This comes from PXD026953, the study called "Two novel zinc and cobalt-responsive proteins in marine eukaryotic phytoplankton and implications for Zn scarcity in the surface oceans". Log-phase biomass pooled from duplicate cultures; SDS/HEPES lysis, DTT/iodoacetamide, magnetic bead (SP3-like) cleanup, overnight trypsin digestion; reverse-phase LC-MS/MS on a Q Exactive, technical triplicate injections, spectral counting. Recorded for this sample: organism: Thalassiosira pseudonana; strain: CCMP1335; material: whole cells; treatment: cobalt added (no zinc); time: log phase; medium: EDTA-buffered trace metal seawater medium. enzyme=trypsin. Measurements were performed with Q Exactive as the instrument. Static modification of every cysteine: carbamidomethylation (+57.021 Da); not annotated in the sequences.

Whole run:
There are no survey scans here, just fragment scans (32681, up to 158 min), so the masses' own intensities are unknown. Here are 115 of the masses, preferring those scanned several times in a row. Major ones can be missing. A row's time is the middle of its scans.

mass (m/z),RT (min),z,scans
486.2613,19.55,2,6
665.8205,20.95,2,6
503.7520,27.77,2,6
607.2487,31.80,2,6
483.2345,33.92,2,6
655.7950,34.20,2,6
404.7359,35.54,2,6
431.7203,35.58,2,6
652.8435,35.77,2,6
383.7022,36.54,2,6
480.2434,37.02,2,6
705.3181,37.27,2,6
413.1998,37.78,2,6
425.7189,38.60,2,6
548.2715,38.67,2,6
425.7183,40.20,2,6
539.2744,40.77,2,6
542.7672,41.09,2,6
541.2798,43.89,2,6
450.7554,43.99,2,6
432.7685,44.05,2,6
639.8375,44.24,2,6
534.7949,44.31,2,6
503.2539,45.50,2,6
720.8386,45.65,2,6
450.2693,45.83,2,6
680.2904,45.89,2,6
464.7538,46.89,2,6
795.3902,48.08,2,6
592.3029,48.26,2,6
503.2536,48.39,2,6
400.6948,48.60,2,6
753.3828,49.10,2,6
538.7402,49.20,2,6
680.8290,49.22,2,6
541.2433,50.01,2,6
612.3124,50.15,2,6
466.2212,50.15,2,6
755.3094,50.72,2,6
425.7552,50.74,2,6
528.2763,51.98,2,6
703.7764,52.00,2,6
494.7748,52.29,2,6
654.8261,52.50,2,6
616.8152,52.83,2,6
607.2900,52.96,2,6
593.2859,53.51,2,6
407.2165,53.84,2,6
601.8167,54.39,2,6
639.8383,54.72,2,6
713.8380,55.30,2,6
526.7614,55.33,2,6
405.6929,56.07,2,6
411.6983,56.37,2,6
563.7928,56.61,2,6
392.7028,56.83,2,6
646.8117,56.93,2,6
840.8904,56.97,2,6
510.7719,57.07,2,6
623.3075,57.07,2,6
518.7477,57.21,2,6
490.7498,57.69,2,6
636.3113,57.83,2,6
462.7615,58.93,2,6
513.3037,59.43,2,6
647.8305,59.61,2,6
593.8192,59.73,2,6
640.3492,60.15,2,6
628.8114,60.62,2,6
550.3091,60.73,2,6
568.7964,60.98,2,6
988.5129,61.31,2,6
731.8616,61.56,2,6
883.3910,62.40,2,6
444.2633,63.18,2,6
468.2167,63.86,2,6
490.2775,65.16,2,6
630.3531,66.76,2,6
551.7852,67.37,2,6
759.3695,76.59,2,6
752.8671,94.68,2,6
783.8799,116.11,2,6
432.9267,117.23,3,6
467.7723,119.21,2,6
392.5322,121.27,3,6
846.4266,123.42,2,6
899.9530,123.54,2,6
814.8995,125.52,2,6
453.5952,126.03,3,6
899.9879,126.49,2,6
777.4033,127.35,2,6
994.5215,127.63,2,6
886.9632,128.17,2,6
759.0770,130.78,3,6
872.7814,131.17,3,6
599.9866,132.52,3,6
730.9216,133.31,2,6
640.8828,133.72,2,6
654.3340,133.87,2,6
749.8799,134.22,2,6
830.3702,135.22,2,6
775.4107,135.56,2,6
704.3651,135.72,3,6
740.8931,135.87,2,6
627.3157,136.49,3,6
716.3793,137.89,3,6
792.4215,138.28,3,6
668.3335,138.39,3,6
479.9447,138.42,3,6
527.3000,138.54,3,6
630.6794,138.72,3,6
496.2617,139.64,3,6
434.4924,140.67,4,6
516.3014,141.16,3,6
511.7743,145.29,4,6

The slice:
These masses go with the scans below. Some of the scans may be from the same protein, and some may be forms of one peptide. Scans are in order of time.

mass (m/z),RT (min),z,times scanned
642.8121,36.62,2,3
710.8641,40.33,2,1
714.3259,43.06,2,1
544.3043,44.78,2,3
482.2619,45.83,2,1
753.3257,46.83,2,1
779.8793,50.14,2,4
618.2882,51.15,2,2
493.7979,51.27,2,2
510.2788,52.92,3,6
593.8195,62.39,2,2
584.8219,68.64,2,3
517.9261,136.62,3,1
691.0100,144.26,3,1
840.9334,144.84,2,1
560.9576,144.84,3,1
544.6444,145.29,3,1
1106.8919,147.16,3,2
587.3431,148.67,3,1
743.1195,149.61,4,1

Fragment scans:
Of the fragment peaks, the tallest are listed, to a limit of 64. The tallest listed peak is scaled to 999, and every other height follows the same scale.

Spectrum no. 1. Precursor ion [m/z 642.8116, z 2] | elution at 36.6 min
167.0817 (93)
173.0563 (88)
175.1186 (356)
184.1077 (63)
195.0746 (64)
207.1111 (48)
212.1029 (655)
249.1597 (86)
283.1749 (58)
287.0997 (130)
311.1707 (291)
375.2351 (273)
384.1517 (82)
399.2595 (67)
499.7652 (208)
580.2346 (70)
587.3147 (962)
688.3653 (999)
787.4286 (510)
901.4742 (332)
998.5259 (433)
Annotation: y6 (688.3653), y5 (587.3147), int. NP (212.1029), y7 (787.4286), y9 (998.5259), y1 (175.1186), y8 (901.4742), int. PNV (311.1707), y3 (375.2351), y9++ (499.7652), b3 (287.0997), b2 (173.0563), b4 (384.1517), b6-NH3 (580.2346), int. NP-CO (184.1077)
Likeliest peptide: DGNPNVTPDVTR, 99%
Protein: phosphoenolpyruvate carboxylase (PEPC2, W8VLS4, Thalassiosira pseudonana)

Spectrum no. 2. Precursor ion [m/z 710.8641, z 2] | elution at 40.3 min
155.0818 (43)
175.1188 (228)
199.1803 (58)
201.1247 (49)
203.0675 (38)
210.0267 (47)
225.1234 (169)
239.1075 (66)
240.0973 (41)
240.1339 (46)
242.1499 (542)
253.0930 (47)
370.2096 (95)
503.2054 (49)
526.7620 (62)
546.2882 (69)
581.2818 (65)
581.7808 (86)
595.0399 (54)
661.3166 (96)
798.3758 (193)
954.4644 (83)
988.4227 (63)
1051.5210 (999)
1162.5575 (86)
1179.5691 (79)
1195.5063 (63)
Annotation: y9 (1051.5210), b2 (242.1499), y1 (175.1188), y6 (798.3758), b2-NH3 (225.1234), y5 (661.3166), b3 (370.2096), y10-NH3 (1162.5575), y10-NH3++ (581.7808), y8 (954.4644), y10 (1179.5691), y4 (546.2882), y10-H2O++ (581.2818), int. HD (253.0930), int. PG (155.0818)
Likeliest peptide: LQQPGVHDELER, 99%
Protein: glutamate-1-semialdehyde 2,1-aminomutase (THAPS_258111, B5YMQ0, Thalassiosira pseudonana)

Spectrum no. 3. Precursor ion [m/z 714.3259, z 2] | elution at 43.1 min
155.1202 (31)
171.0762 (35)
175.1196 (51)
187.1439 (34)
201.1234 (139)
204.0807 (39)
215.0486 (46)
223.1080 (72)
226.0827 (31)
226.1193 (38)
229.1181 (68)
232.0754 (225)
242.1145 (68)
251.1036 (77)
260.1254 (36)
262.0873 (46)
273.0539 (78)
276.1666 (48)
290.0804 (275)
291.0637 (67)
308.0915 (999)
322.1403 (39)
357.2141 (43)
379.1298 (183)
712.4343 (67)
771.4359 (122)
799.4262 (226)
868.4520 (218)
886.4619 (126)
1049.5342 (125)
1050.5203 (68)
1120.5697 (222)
Annotation: no ion series assigned
Likeliest peptide: unassigned

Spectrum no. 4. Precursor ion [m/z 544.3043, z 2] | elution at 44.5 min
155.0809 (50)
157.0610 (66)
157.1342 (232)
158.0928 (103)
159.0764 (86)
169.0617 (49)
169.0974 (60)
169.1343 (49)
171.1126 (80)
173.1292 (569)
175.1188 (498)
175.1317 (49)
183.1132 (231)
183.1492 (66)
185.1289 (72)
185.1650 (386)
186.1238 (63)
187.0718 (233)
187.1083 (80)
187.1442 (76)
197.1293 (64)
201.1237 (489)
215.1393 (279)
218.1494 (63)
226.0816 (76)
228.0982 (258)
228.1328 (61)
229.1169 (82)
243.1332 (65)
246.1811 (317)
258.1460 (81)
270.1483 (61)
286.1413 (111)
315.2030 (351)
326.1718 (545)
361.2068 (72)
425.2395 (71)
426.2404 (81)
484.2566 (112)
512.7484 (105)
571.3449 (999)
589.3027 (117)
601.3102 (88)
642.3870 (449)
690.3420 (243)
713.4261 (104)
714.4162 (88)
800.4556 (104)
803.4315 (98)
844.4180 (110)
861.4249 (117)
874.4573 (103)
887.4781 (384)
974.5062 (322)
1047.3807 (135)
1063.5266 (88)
Annotation: y5 (571.3449), a2 (173.1292), int. PID (326.1718), b2 (201.1237), y6 (642.3870), y9 (887.4781), y10 (974.5062), y2 (246.1811), b2-H2O (183.1132), y8 (800.4556), y7 (713.4261), int. SA (159.0764), int. ID (229.1169), y3 (361.2068), int. PIDV (425.2395), b3-H2O (270.1483), int. AP (169.0974)
Likeliest peptide: LSSSAAPIDVK, 99%
Protein: Trifunctional enzyme subunit alpha, mitochondrial (THAPSDRAFT_26365, B8C9J4, Thalassiosira pseudonana)

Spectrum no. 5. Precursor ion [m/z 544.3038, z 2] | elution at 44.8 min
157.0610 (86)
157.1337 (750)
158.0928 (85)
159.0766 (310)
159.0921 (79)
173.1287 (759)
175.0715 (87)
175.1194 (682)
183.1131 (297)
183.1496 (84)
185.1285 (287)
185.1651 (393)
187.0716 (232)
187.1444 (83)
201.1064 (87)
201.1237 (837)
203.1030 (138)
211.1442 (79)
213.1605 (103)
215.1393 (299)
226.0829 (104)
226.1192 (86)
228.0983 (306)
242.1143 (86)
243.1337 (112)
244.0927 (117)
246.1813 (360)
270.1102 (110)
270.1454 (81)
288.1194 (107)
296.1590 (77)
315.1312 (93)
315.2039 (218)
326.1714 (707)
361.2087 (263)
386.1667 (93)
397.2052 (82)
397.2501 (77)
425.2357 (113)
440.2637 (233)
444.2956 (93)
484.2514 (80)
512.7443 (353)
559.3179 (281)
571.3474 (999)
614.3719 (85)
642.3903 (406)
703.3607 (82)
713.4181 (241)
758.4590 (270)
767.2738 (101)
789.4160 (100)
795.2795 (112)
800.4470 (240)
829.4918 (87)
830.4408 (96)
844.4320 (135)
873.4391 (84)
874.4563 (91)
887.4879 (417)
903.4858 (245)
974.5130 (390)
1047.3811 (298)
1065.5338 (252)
The same precursor as scan 4 and at about the same time. Recurring here: that scan's y2, y3, y5, y6, y7, y8, y9 and y10.
Annotation: y5 (571.3474), b2 (201.1237), a2 (173.1287), int. PID (326.1714), y9 (887.4879), y6 (642.3903), y10 (974.5130), y2 (246.1813), b2-H2O (183.1131), y3 (361.2087), y7 (713.4181), y8 (800.4470), b3-H2O (270.1454)
Likeliest peptide: LSSSAAPIDVK, 99%
Protein: Trifunctional enzyme subunit alpha, mitochondrial (THAPSDRAFT_26365, B8C9J4, Thalassiosira pseudonana)

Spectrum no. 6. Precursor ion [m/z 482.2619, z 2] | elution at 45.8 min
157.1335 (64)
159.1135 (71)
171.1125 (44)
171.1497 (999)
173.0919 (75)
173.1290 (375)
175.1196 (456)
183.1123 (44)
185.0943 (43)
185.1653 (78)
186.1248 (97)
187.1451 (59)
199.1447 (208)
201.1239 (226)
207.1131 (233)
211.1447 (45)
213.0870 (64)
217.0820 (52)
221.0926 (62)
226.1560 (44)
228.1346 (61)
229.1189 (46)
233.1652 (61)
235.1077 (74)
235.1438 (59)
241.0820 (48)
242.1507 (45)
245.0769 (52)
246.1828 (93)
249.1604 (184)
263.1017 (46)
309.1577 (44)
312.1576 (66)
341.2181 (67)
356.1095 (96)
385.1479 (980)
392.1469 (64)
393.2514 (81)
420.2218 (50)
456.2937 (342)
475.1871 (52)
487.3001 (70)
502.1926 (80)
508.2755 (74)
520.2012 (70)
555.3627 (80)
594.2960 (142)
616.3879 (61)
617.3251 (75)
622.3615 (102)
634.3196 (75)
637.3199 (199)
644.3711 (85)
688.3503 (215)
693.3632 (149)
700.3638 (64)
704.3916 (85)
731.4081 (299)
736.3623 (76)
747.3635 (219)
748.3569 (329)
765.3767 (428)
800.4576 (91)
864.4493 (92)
Annotation: a2 (171.1497), y6 (765.3767), y6-NH3 (748.3569), y6-H2O (747.3635), b2 (199.1447), y5 (637.3199), y2 (246.1828), y7 (864.4493), y3 (393.2514), y4 (508.2755), int. QEDF (520.2012), int. EDF (392.1469)
Likeliest peptide: VVQEDFVK, 99%
Protein: 26S proteasome regulatory subunit 4 homolog (RPT2, B8BR56, Thalassiosira pseudonana)

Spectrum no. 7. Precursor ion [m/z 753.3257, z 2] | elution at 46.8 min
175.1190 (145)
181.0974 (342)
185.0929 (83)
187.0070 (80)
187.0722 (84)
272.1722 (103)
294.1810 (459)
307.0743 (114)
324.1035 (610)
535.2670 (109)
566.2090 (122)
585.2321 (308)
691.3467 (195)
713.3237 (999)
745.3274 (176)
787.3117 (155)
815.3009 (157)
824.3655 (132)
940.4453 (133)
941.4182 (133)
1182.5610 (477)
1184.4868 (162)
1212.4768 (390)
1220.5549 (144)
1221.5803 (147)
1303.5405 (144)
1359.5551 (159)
Annotation: y6 (713.3237), b2 (324.1035), y10 (1182.5610), y2 (294.1810), b10 (1212.4768), a10 (1184.4868), b11 (1359.5551), y8 (940.4453), b4 (566.2090)
Likeliest peptide: YCNQQVPGNEFK and a sodium ion in place of a proton (+21.982 Da), position not fixed by the fragments, 40%
Protein: Chitin-binding type-3 domain-containing protein (THAPSDRAFT_bd1882, B8LEN2, Thalassiosira pseudonana), if the peptide is right

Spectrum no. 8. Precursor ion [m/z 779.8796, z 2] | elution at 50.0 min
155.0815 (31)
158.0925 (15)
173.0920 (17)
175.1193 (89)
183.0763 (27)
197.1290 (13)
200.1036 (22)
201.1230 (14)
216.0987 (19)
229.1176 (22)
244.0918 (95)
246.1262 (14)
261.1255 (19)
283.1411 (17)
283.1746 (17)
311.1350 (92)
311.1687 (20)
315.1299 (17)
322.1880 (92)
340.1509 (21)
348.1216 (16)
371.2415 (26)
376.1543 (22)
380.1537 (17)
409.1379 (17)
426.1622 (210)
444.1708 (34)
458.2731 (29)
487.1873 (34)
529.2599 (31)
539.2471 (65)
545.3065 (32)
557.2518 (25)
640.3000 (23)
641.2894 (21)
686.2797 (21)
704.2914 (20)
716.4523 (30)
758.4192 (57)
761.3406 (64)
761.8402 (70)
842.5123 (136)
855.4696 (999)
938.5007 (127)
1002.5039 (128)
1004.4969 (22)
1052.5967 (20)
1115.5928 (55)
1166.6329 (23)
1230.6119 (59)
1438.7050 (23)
Annotation: y9 (855.4696), b4-H2O (426.1622), y10 (1002.5039), y10-CH4SO (938.5007), int. QD (244.0918), b3-H2O (311.1350), y1 (175.1193), b5-H2O (539.2471), y12 (1230.6119), y8 (758.4192), y11 (1115.5928), b4 (444.1708), y5 (545.3065), int. PG (155.0815), a5 (529.2599), y4 (458.2731), b2-H2O (183.0763), y3 (371.2415), b5 (557.2518), int. DL (229.1176), int. AQ (200.1036), int. DLM[+15.9949] (376.1543), b6-H2O (686.2797), b6 (704.2914), int. LM[+15.9949] (261.1255), int. QD-CO (216.0987), a2 (173.0920), int. AQD (315.1299), y1-NH3 (158.0925), int. DL-CO (201.1230), int. PV (197.1290)
Likeliest peptide: EAQDLM[+15.9949]PGGVSSPVR, 99%
Protein: glutamate-1-semialdehyde 2,1-aminomutase (THAPS_258111, B5YMQ0, Thalassiosira pseudonana)

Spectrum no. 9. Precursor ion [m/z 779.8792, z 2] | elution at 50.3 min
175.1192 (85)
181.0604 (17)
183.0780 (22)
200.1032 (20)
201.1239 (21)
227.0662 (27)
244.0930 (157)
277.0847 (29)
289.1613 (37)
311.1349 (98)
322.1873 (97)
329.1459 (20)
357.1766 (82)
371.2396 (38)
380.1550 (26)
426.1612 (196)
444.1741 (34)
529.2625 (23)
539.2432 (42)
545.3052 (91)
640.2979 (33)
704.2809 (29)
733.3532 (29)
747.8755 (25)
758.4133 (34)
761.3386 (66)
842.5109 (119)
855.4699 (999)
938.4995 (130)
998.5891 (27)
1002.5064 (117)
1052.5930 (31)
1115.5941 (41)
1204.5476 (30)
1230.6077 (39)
Same precursor as scan 8 and at about the same time. Shared peaks include scan 8's y1, y3, y5, y8, y9, y10, y11 and y12.
Annotation: y9 (855.4699), b4-H2O (426.1612), int. QD (244.0930), y10 (1002.5064), b3-H2O (311.1349), y5 (545.3052), y1 (175.1192), int. QDL (357.1766), b5-H2O (539.2432), y11 (1115.5941), y12 (1230.6077), y3 (371.2396), b4 (444.1741), y8 (758.4133), b6-CH4SO (640.2979), b2-H2O (183.0780), b3 (329.1459), int. AQ (200.1032)
Likeliest peptide: EAQDLM[+15.9949]PGGVSSPVR, 99%
Protein: glutamate-1-semialdehyde 2,1-aminomutase (THAPS_258111, B5YMQ0, Thalassiosira pseudonana)

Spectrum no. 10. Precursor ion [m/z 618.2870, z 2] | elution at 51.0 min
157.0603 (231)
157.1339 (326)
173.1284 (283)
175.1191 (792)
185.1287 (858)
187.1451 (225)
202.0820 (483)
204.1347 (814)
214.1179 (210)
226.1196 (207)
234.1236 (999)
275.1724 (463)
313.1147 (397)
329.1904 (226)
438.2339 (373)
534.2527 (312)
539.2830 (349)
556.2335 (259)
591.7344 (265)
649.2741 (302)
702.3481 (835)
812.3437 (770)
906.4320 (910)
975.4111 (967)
Annotation: y8 (906.4320), y6 (702.3481), y2 (204.1347), b2 (202.0820), y3 (275.1724), b3-NH3 (313.1147), y4 (438.2339), y5 (539.2830)
Likeliest peptide: SNQGFYTYAGK, 99%
Protein: Trifunctional enzyme subunit alpha, mitochondrial (THAPSDRAFT_26365, B8C9J4, Thalassiosira pseudonana)

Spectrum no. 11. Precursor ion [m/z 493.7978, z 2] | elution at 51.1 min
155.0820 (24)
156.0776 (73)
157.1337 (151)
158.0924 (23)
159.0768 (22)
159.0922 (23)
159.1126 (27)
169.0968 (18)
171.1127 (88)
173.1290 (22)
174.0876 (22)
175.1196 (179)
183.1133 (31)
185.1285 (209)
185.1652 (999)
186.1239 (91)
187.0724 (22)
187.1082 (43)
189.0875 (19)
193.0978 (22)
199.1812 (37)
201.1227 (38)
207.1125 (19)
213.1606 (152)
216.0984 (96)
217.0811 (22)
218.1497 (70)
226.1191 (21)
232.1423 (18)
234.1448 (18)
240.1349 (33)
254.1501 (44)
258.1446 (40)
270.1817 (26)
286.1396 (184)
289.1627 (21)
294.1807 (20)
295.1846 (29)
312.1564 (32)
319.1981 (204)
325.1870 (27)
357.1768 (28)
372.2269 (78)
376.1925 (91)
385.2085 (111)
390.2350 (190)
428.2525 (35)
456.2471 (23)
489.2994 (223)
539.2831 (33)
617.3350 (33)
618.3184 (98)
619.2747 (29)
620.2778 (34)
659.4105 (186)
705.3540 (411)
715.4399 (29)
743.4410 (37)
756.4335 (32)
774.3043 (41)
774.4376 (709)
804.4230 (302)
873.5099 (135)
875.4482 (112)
Annotation: a2 (185.1652), y8 (774.4376), y5 (489.2994), y3 (319.1981), y4 (390.2350), y7 (659.4105), int. DGI (286.1396), b2 (213.1606), y9 (873.5099), b4 (385.2085), int. GI (171.1127), y4-H2O (372.2269), y2 (218.1497), y2-NH3 (201.1227), y9-H2O++ (428.2525), y8-H2O (756.4335), int. GIV (270.1817)
Likeliest peptide: LVDGIVATAK, 99%
Protein: glutamate-1-semialdehyde 2,1-aminomutase (THAPS_258111, B5YMQ0, Thalassiosira pseudonana)
Probable co-eluting peptide: LAVSELSGGR/2 at m/z 494.77, with y1 (175.1196), b2 (185.1285), y2 (232.1423), y3 (289.1627), y4 (376.1925), y6 (618.3184), y7 (705.3540), y8 (804.4230)

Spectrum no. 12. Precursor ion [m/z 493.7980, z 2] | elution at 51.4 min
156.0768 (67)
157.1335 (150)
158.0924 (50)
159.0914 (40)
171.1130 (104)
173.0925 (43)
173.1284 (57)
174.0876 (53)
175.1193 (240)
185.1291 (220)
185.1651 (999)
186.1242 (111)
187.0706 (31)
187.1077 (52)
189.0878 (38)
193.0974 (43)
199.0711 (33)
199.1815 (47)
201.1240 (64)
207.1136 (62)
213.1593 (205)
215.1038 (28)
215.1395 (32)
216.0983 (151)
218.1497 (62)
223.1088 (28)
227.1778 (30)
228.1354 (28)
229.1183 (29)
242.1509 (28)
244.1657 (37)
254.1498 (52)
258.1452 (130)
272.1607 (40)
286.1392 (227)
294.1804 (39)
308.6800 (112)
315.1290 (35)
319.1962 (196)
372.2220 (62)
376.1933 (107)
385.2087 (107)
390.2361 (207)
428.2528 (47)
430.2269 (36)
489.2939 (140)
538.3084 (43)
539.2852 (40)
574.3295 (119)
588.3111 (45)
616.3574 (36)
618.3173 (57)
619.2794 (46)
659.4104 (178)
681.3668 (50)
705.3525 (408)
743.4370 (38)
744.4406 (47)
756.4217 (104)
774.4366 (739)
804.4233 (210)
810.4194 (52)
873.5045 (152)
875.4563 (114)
The same precursor as scan 11 and at about the same time. The peaks in common include scan 11's b2, b4, y2, y3, y4, y7, y8 and y9.
Annotation: a2 (185.1651), y8 (774.4366), int. DGI (286.1392), y4 (390.2361), b2 (213.1593), y3 (319.1962), y7 (659.4104), y9 (873.5045), b4 (385.2087), int. GI (171.1130), y8-H2O (756.4217), y2-NH3 (201.1240), y2 (218.1497), y4-H2O (372.2220), int. VAT-H2O (254.1498), int. VD-CO (187.1077), y9-H2O++ (428.2528), int. AT (173.0925), int. VAT (272.1607), int. VD (215.1038)
Likeliest peptide: LVDGIVATAK, 99%
Protein: glutamate-1-semialdehyde 2,1-aminomutase (THAPS_258111, B5YMQ0, Thalassiosira pseudonana)
Probable co-eluting peptide: LAVSELSGGR/2 at m/z 494.77, with y1 (175.1193), b2 (185.1291), y4 (376.1933), y6 (618.3173), y7 (705.3525), y8 (804.4233), y9 (875.4563)

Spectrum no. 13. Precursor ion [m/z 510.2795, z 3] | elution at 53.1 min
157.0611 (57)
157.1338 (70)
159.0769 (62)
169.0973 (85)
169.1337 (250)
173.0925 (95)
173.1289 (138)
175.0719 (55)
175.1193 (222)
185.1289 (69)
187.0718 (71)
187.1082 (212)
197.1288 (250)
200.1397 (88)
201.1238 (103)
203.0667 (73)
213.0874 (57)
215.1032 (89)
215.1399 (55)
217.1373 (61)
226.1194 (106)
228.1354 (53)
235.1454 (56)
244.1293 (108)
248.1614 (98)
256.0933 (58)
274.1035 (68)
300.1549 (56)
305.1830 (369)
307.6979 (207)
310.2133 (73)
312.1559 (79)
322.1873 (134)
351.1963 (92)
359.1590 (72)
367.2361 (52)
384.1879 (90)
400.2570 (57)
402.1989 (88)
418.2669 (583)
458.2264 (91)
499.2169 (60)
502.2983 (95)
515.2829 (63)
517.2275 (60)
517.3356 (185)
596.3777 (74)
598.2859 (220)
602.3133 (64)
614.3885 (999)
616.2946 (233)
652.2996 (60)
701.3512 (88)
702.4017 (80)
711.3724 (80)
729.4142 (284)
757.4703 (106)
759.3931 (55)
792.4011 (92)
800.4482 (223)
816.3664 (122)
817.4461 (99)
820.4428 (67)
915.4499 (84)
Annotation: y6 (614.3885), y4 (418.2669), y3 (305.1830), y7 (729.4142), int. PV (197.1288), int. PV-CO (169.1337), b6 (616.2946), y8 (800.4482), b6-H2O (598.2859), a2 (187.1082), y6++ (307.6979), y5 (517.3356), int. DK (244.1293), y4-NH3++ (201.1238), y2 (248.1614), b4 (458.2264), b2 (215.1032), int. KDGT (402.1989), b9 (915.4499), b7-H2O (711.3724), int. DPV (312.1559), y6-H2O (596.3777), int. PVL (310.2133), int. DKD (359.1590), int. AD (187.0718), int. IA-CO (157.1338), int. IA (185.1289), int. DGT (274.1035), int. GT (159.0769), int. DGT-H2O (256.0933), y4-H2O (400.2570), int. DP (213.0874), int. IAD (300.1549), int. TI (215.1399), int. PVLG (367.2361)
Likeliest peptide: VDKDGTIADPVLGTK, 99%
Protein: Rieske domain-containing protein (THAPSDRAFT_29842, B8CBE4, Thalassiosira pseudonana)

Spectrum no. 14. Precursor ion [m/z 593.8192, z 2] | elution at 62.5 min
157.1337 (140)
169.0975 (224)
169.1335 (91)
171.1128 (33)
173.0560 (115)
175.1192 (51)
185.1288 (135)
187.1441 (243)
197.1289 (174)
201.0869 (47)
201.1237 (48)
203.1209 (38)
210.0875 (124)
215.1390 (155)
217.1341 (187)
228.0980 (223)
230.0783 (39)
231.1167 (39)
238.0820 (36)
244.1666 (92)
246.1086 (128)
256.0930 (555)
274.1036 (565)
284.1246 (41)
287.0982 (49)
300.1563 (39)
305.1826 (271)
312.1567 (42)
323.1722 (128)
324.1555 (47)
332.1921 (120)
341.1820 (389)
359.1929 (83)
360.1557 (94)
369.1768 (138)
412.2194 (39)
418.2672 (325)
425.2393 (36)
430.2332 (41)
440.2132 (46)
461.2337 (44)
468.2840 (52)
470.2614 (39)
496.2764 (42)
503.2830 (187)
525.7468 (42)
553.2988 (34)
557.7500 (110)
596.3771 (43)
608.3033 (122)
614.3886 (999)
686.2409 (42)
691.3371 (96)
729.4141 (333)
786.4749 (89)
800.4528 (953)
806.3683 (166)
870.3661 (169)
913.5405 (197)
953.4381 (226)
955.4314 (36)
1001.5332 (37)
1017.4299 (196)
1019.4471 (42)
Against scan 13, this peptide measures about 342.19 Da lighter. Recurring here: that scan's y3, y4, y6, y7 and y8. Moved by the same mass: scan 13's b6 to 274.1036 (b3 here).
Annotation: y6 (614.3886), y8 (800.4528), b3 (274.1036), b3-H2O (256.0930), y7 (729.4141), y4 (418.2672), y3 (305.1826), int. TI-CO (187.1441), y9 (913.5405), int. PV (197.1289), int. TI (215.1390), int. IA-CO (157.1337), b4-H2O (369.1768), int. IA (185.1288), a3 (246.1086), b2 (173.0560), int. PV-CO (169.1335), int. PVLGT (468.2840), b5-H2O (440.2132), y6-H2O (596.3771), int. DPV (312.1567), int. ADP (284.1246), int. IAD (300.1563), int. DPVL (425.2393), int. LG (171.1128)
Likeliest peptide: DGTIADPVLGTK, 99%
Protein: Rieske domain-containing protein (THAPSDRAFT_29842, B8CBE4, Thalassiosira pseudonana)
Probable co-eluting peptide: APFDM[+15.9949]FEGGAK/2 at m/z 593.27, with b2 (169.0975), y4 (332.1921), y5 (461.2337), y6 (608.3033), y8 (870.3661), y9 (1017.4299)

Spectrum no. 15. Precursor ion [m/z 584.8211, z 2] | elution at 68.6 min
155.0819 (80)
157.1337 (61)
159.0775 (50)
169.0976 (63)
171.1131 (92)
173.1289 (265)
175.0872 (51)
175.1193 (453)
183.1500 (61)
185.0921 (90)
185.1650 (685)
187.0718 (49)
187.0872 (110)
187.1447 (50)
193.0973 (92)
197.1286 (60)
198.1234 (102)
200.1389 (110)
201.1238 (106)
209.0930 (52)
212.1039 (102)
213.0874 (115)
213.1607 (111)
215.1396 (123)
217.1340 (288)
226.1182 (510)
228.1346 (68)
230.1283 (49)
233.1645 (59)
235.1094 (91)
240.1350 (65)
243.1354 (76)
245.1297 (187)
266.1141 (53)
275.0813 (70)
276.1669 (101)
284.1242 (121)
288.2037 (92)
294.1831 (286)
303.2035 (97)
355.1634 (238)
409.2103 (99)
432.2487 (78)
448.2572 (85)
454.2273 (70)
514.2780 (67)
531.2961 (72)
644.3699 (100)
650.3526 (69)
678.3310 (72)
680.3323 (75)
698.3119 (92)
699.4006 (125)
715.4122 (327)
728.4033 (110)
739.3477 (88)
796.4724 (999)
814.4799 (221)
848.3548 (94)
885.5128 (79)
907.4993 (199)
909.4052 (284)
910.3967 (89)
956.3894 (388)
Annotation: y8-H2O (796.4724), y1 (175.1193), y7 (715.4122), b4 (355.1634), y8 (814.4799), b3 (284.1242), b2 (213.0874), y6 (644.3699), y2 (288.2037), a2 (185.0921), y9 (885.5128), y5 (531.2961), b5 (454.2273), int. LGG (228.1346), int. PAA (240.1350), b3-H2O (266.1141)
Likeliest peptide: DPAAVALGGEIR, 99%
Protein: phosphoenolpyruvate carboxylase (PEPC2, W8VLS4, Thalassiosira pseudonana)

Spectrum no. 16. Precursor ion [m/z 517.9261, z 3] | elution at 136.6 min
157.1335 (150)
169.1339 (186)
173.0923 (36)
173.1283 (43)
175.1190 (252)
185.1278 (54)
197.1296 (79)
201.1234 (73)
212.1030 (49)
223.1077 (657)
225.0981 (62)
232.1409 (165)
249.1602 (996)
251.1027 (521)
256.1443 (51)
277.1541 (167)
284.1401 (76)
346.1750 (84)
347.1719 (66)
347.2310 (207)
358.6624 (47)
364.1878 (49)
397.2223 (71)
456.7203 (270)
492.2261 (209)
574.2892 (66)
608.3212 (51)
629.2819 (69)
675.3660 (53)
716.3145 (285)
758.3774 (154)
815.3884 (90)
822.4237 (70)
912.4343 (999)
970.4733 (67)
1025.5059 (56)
Annotation: y8 (912.4343), a2 (249.1602), int. SY-CO (223.1077), int. SY (251.1027), y6 (716.3145), y8++ (456.7203), y1 (175.1190), y4 (492.2261), int. PV-CO (169.1339), b2 (277.1541), y7 (815.3884), b3-H2O (346.1750), int. PV (197.1296), int. LS (201.1234), y5 (629.2819), int. SH (225.0981), y9 (1025.5059), b3 (364.1878), y6++ (358.6624), int. LS-CO (173.1283)
Likeliest peptide: YLSYLPVSHGMER, 99%
Protein: AMP-dependent synthetase/ligase domain-containing protein (THAPSDRAFT_25042, B8CDL6, Thalassiosira pseudonana)

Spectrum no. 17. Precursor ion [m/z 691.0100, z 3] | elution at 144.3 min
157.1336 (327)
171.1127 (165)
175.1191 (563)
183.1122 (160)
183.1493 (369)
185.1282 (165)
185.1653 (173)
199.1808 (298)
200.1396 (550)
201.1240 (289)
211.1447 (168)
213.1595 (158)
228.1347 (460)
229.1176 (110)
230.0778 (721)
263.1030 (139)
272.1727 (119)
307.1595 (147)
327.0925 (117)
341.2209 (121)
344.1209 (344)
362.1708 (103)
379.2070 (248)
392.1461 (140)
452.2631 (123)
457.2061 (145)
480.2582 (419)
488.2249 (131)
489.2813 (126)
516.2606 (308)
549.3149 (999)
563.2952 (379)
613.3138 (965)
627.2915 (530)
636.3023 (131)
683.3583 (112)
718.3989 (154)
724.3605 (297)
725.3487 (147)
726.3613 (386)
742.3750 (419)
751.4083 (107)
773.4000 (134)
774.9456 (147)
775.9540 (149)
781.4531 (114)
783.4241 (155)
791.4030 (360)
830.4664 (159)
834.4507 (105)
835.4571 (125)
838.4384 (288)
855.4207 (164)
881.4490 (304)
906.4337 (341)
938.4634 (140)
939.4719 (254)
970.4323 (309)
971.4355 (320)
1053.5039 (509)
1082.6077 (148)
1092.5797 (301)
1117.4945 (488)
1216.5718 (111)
Annotation: y1 (175.1191), y5 (627.2915), y9-CH4SO (1053.5039), y9 (1117.4945), int. GAV (228.1347), y4 (480.2582), b8 (742.3750), y6 (726.3613), y5-CH4SO (563.2952), y7-CH4SO (791.4030), y8-CH4SO (906.4337), a2 (157.1336), y8 iso1 (971.4355), y8 (970.4323), b8-H2O (724.3605), b9-NH3 (838.4384), y3 (379.2070), b2 (185.1282), b8-NH3 (725.3487), int. FDE (392.1461), int. GAVL (341.2209), y10 (1216.5718), int. VFD (362.1708)
Likeliest peptide: LATDNGAVLVFDEVM[+15.9949]TGFR, 99%
Protein: glutamate-1-semialdehyde 2,1-aminomutase (THAPS_258111, B5YMQ0, Thalassiosira pseudonana)

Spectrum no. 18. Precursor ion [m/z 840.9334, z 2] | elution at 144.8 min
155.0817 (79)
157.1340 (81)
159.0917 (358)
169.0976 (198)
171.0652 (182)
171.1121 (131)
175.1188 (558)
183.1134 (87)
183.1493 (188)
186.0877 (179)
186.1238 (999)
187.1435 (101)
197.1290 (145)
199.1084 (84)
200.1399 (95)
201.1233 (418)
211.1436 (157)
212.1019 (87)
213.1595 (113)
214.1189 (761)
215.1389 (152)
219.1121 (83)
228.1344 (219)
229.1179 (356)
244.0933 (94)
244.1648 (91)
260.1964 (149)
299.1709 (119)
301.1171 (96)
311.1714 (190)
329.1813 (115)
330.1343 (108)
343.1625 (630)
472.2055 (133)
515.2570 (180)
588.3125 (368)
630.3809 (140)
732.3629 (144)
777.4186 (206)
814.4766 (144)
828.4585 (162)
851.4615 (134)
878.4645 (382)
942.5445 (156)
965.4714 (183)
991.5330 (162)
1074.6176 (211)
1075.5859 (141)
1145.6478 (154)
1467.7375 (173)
Annotation: a2 (186.1238), b2 (214.1189), b3 (343.1625), y8 (878.4645), y10-CH4SO (1074.6176), y7 (777.4186), y13 (1467.7375), y11-CH4SO (1145.6478), y2 (260.1964), y6 (630.3809), b4 (472.2055)
Likeliest peptide: NVEEAFLTM[+15.9949]AGELIK, 99%
Protein: Rab-type small G protein (THAPSDRAFT_843, B8CF84, Thalassiosira pseudonana)

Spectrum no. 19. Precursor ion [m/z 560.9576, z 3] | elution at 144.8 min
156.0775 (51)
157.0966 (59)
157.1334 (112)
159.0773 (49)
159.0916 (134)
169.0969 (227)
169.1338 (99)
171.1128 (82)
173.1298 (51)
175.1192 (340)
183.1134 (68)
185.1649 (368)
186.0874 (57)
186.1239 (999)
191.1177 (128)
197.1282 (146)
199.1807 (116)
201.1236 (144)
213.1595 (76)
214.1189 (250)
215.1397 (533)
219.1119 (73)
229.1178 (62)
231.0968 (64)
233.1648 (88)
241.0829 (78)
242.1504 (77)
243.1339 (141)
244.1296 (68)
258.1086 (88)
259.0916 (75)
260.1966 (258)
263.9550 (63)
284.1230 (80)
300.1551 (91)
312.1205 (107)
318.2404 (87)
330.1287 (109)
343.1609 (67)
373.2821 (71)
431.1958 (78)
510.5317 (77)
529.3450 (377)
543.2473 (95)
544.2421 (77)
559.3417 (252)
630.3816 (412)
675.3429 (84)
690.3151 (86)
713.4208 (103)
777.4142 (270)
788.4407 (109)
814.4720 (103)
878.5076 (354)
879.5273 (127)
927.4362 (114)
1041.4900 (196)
Same neutral mass as scan 18, in a different charge state and at about the same time. Shared peaks include that scan's b2, b3, y2, y6 and y7.
Annotation: a2 (186.1239), y6 (630.3816), y7 (777.4142), y2 (260.1966), y5 (559.3417), b2 (214.1189), int. EEA (330.1287), int. EEA-H2O (312.1205), y8-CH4SO (814.4720), y7-CH4SO (713.4208), b5 (543.2473), int. GEL (300.1551), int. AGE (258.1086), b6 (690.3151), y3 (373.2821), b3 (343.1609)
Likeliest peptide: NVEEAFLTM[+15.9949]AGELIK, 99%
Protein: Rab-type small G protein (THAPSDRAFT_843, B8CF84, Thalassiosira pseudonana)

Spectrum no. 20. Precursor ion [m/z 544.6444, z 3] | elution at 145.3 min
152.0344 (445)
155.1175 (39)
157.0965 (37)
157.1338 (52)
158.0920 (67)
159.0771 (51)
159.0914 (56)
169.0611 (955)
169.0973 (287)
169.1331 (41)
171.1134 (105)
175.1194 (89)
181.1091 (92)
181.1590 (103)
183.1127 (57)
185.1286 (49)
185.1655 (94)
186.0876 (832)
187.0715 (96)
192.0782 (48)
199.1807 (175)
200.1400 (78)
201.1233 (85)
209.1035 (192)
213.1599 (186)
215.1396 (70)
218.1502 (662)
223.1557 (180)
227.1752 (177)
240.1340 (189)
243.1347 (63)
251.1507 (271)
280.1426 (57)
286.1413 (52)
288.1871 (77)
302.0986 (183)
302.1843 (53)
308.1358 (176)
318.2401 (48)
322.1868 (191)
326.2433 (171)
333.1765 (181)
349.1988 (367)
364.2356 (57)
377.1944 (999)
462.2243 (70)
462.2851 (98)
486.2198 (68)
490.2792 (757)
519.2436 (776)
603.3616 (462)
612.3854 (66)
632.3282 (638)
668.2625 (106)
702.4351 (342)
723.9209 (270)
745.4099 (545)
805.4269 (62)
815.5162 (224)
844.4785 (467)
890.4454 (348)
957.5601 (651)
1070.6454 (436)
Annotation: int. PAAH (377.1944), b2-NH3 (169.0611), b2 (186.0876), y5 (519.2436), int. PAAHI (490.2792), y2 (218.1502), y9 (957.5601), y6 (632.3282), y7 (745.4099), y8 (844.4785), int. PAAHII (603.3616), y10 (1070.6454), int. PA (169.0973), int. HI (251.1507), y14++ (723.9209), int. AH (209.1035), int. AHI (322.1868), int. PAA (240.1340), int. IV (213.1599), int. GED (302.0986), y3 (333.1765), int. HI-CO (223.1557), int. II (227.1752), int. II-CO (199.1807), int. IIV (326.2433), int. LG (171.1134), int. GE (187.0715), int. IV-CO (185.1655), int. AH-CO (181.1091), y2-NH3 (201.1233), y2-H2O (200.1400), y4 (462.2243), a2 (158.0920), int. AAH (280.1426), int. HII (364.2356), int. GE-CO (159.0771)
Likeliest peptide: GQPAAHIIVLLGEDAK, 99%
Protein: AMP-dependent synthetase/ligase domain-containing protein (THAPSDRAFT_25042, B8CDL6, Thalassiosira pseudonana)

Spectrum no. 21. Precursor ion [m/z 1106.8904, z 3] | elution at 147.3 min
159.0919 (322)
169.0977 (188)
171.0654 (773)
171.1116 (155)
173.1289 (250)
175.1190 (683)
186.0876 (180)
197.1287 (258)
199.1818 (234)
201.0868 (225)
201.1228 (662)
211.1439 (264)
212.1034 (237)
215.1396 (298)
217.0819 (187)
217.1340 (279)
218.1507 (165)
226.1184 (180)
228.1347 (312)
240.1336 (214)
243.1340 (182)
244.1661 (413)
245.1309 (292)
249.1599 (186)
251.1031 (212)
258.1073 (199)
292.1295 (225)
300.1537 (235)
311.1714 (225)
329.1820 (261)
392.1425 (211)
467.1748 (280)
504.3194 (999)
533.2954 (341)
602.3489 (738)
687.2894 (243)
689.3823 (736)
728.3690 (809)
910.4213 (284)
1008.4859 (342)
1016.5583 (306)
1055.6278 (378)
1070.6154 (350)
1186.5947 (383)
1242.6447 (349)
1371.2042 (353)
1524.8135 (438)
Annotation: no ion series assigned
Likeliest peptide: unidentified

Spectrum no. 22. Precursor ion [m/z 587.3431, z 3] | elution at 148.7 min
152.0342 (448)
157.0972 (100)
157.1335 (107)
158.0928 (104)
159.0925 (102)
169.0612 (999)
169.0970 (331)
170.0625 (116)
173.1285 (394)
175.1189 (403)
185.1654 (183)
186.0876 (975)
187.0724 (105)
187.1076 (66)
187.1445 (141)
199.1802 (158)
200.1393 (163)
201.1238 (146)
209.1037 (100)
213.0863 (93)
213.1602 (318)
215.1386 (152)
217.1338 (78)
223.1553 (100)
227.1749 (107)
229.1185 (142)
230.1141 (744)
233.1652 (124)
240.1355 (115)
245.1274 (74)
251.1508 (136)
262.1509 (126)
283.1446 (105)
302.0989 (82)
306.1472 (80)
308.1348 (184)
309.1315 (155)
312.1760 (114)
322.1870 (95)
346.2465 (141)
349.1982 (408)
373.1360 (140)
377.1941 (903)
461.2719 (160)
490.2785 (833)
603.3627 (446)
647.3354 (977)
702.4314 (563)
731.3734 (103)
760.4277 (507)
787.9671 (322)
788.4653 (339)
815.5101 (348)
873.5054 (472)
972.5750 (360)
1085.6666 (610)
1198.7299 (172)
Compared with scan 20, the neutral mass is about 128.10 Da heavier. Shared peaks include scan 20's b2. Moved by the same mass: scan 20's y2 to 346.2465 (y3 here), y3 to 461.2719 (y4 here), y5 to 647.3354 (y6 here), y6 to 760.4277 (y7 here), y7 to 873.5054 (y8 here).
Annotation: b2-NH3 (169.0612), y6 (647.3354), b2 (186.0876), int. PAAH (377.1941), int. PAAHI (490.2785), y10 (1085.6666), y7 (760.4277), y8 (873.5054), int. PAAHII (603.3627), y9 (972.5750), y15++ iso1 (788.4653), y15++ (787.9671), y11 (1198.7299), y4 (461.2719), y3 (346.2465), int. GEDA (373.1360), b2-NH3 iso1 (170.0625), int. PAA (240.1355), b3 (283.1446), a2 (158.0928), int. AHI (322.1870), int. GED (302.0989)
Likeliest peptide: GQPAAHIIVLLGEDAKK, 99%
Protein: AMP-dependent synthetase/ligase domain-containing protein (THAPSDRAFT_25042, B8CDL6, Thalassiosira pseudonana)

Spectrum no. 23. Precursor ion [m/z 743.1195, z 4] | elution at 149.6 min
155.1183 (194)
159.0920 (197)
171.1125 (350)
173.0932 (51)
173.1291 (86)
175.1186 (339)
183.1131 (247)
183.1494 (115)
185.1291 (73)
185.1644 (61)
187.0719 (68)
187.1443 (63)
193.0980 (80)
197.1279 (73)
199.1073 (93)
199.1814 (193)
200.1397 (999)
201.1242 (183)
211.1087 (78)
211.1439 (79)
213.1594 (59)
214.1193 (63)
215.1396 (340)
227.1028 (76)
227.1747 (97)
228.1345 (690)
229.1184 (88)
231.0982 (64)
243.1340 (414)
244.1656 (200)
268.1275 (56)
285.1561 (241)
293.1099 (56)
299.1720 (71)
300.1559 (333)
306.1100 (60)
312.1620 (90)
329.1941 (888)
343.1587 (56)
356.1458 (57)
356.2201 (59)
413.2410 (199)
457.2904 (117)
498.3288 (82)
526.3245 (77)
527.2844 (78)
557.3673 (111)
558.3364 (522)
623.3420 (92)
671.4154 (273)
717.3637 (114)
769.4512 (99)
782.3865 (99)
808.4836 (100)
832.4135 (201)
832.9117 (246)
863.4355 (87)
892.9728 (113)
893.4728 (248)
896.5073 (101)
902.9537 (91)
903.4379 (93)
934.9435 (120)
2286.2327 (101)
Annotation: a2 (200.1397), y3 (329.1941), b2 (228.1345), y5 (558.3364), int. LE (243.1340), int. LG (171.1125), int. IT (215.1396), y1 (175.1186), int. GLE (300.1559), y6 (671.4154), y14++ iso1 (832.9117), b3 (285.1561), y14++ (832.4135), int. LGLE (413.2410), int. LL-CO (199.1814), y4 (457.2904), y12++ (717.3637), y7 (808.4836), int. LL (227.1747), b6-NH3 (623.3420), y3-NH3 (312.1620), b2-NH3 (211.1087), b5 (527.2844), int. IT-H2O (197.1279), y8+++ (299.1720), int. EG (187.0719), int. TE (231.0982), int. IT-CO (187.1443), int. GM[+15.9949]T (306.1100), int. LEL (356.2201), b3-NH3 (268.1275)
Likeliest peptide: NLGLELLEGYGM[+15.9949]TENFNYSHITKPGR, 90%
Protein: AMP-dependent synthetase/ligase domain-containing protein (THAPSDRAFT_25042, B8CDL6, Thalassiosira pseudonana)

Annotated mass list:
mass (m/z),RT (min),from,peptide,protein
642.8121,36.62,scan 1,DGNPNVTPDVTR,PEPC2
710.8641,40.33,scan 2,LQQPGVHDELER,"glutamate-1-semialdehyde 2,1-aminomutase (B5YMQ0)"
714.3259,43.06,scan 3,unassigned,-
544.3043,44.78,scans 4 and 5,LSSSAAPIDVK,"Trifunctional enzyme subunit alpha, mitochondrial (B8C9J4)"
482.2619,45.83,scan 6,VVQEDFVK,RPT2
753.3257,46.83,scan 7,"YCNQQVPGNEFK, carrying a sodium ion in place of a proton (+21.982 Da) at an undetermined site (only a guess)","Chitin-binding type-3 domain-containing protein (B8LEN2), if the peptide is right"
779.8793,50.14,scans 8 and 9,EAQDLM[+15.9949]PGGVSSPVR,"glutamate-1-semialdehyde 2,1-aminomutase (B5YMQ0)"
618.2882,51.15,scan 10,SNQGFYTYAGK,"Trifunctional enzyme subunit alpha, mitochondrial (B8C9J4)"
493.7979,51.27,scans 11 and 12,LVDGIVATAK,"glutamate-1-semialdehyde 2,1-aminomutase (B5YMQ0)"
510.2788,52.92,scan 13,VDKDGTIADPVLGTK,Rieske domain-containing protein (B8CBE4)
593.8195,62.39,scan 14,DGTIADPVLGTK,Rieske domain-containing protein (B8CBE4)
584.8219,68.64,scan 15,DPAAVALGGEIR,PEPC2
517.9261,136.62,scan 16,YLSYLPVSHGMER,AMP-dependent synthetase/ligase domain-containing protein (B8CDL6)
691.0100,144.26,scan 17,LATDNGAVLVFDEVM[+15.9949]TGFR,"glutamate-1-semialdehyde 2,1-aminomutase (B5YMQ0)"
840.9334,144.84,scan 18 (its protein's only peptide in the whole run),NVEEAFLTM[+15.9949]AGELIK,Rab-type small G protein (B8CF84) (rests on one peptide)
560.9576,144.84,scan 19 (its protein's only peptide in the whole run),NVEEAFLTM[+15.9949]AGELIK,Rab-type small G protein (B8CF84) (rests on one peptide)
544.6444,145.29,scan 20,GQPAAHIIVLLGEDAK,AMP-dependent synthetase/ligase domain-containing protein (B8CDL6)
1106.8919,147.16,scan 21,unassigned,-
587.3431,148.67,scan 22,GQPAAHIIVLLGEDAKK,AMP-dependent synthetase/ligase domain-containing protein (B8CDL6)
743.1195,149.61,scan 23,NLGLELLEGYGM[+15.9949]TENFNYSHITKPGR,AMP-dependent synthetase/ligase domain-containing protein (B8CDL6)

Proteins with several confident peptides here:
- Scans 1 and 15: 2 peptides of phosphoenolpyruvate carboxylase (PEPC2, W8VLS4, Thalassiosira pseudonana). These scans cover residues 378-389 and 943-954 of its 1036 residues.
- Scans 2, 8, 9, 11, 12 and 17: 4 peptides of glutamate-1-semialdehyde 2,1-aminomutase (THAPS_258111, B5YMQ0, Thalassiosira pseudonana). These scans cover residues 50-64, 266-284, 355-366 and 371-380 of its 465 residues.
- Scans 4, 5 and 10: 2 peptides of Trifunctional enzyme subunit alpha, mitochondrial (THAPSDRAFT_26365, B8C9J4, Thalassiosira pseudonana). These scans cover residues 266-276 and 555-565 of its 683 residues.
- Scans 13 and 14: 2 peptides of Rieske domain-containing protein (THAPSDRAFT_29842, B8CBE4, Thalassiosira pseudonana). These scans cover residues 93-107 of its 180 residues.
- Scans 16, 20, 22 and 23: 4 peptides of AMP-dependent synthetase/ligase domain-containing protein (THAPSDRAFT_25042, B8CDL6, Thalassiosira pseudonana). These scans cover residues 221-233, 337-362 and 469-485 of its 567 residues.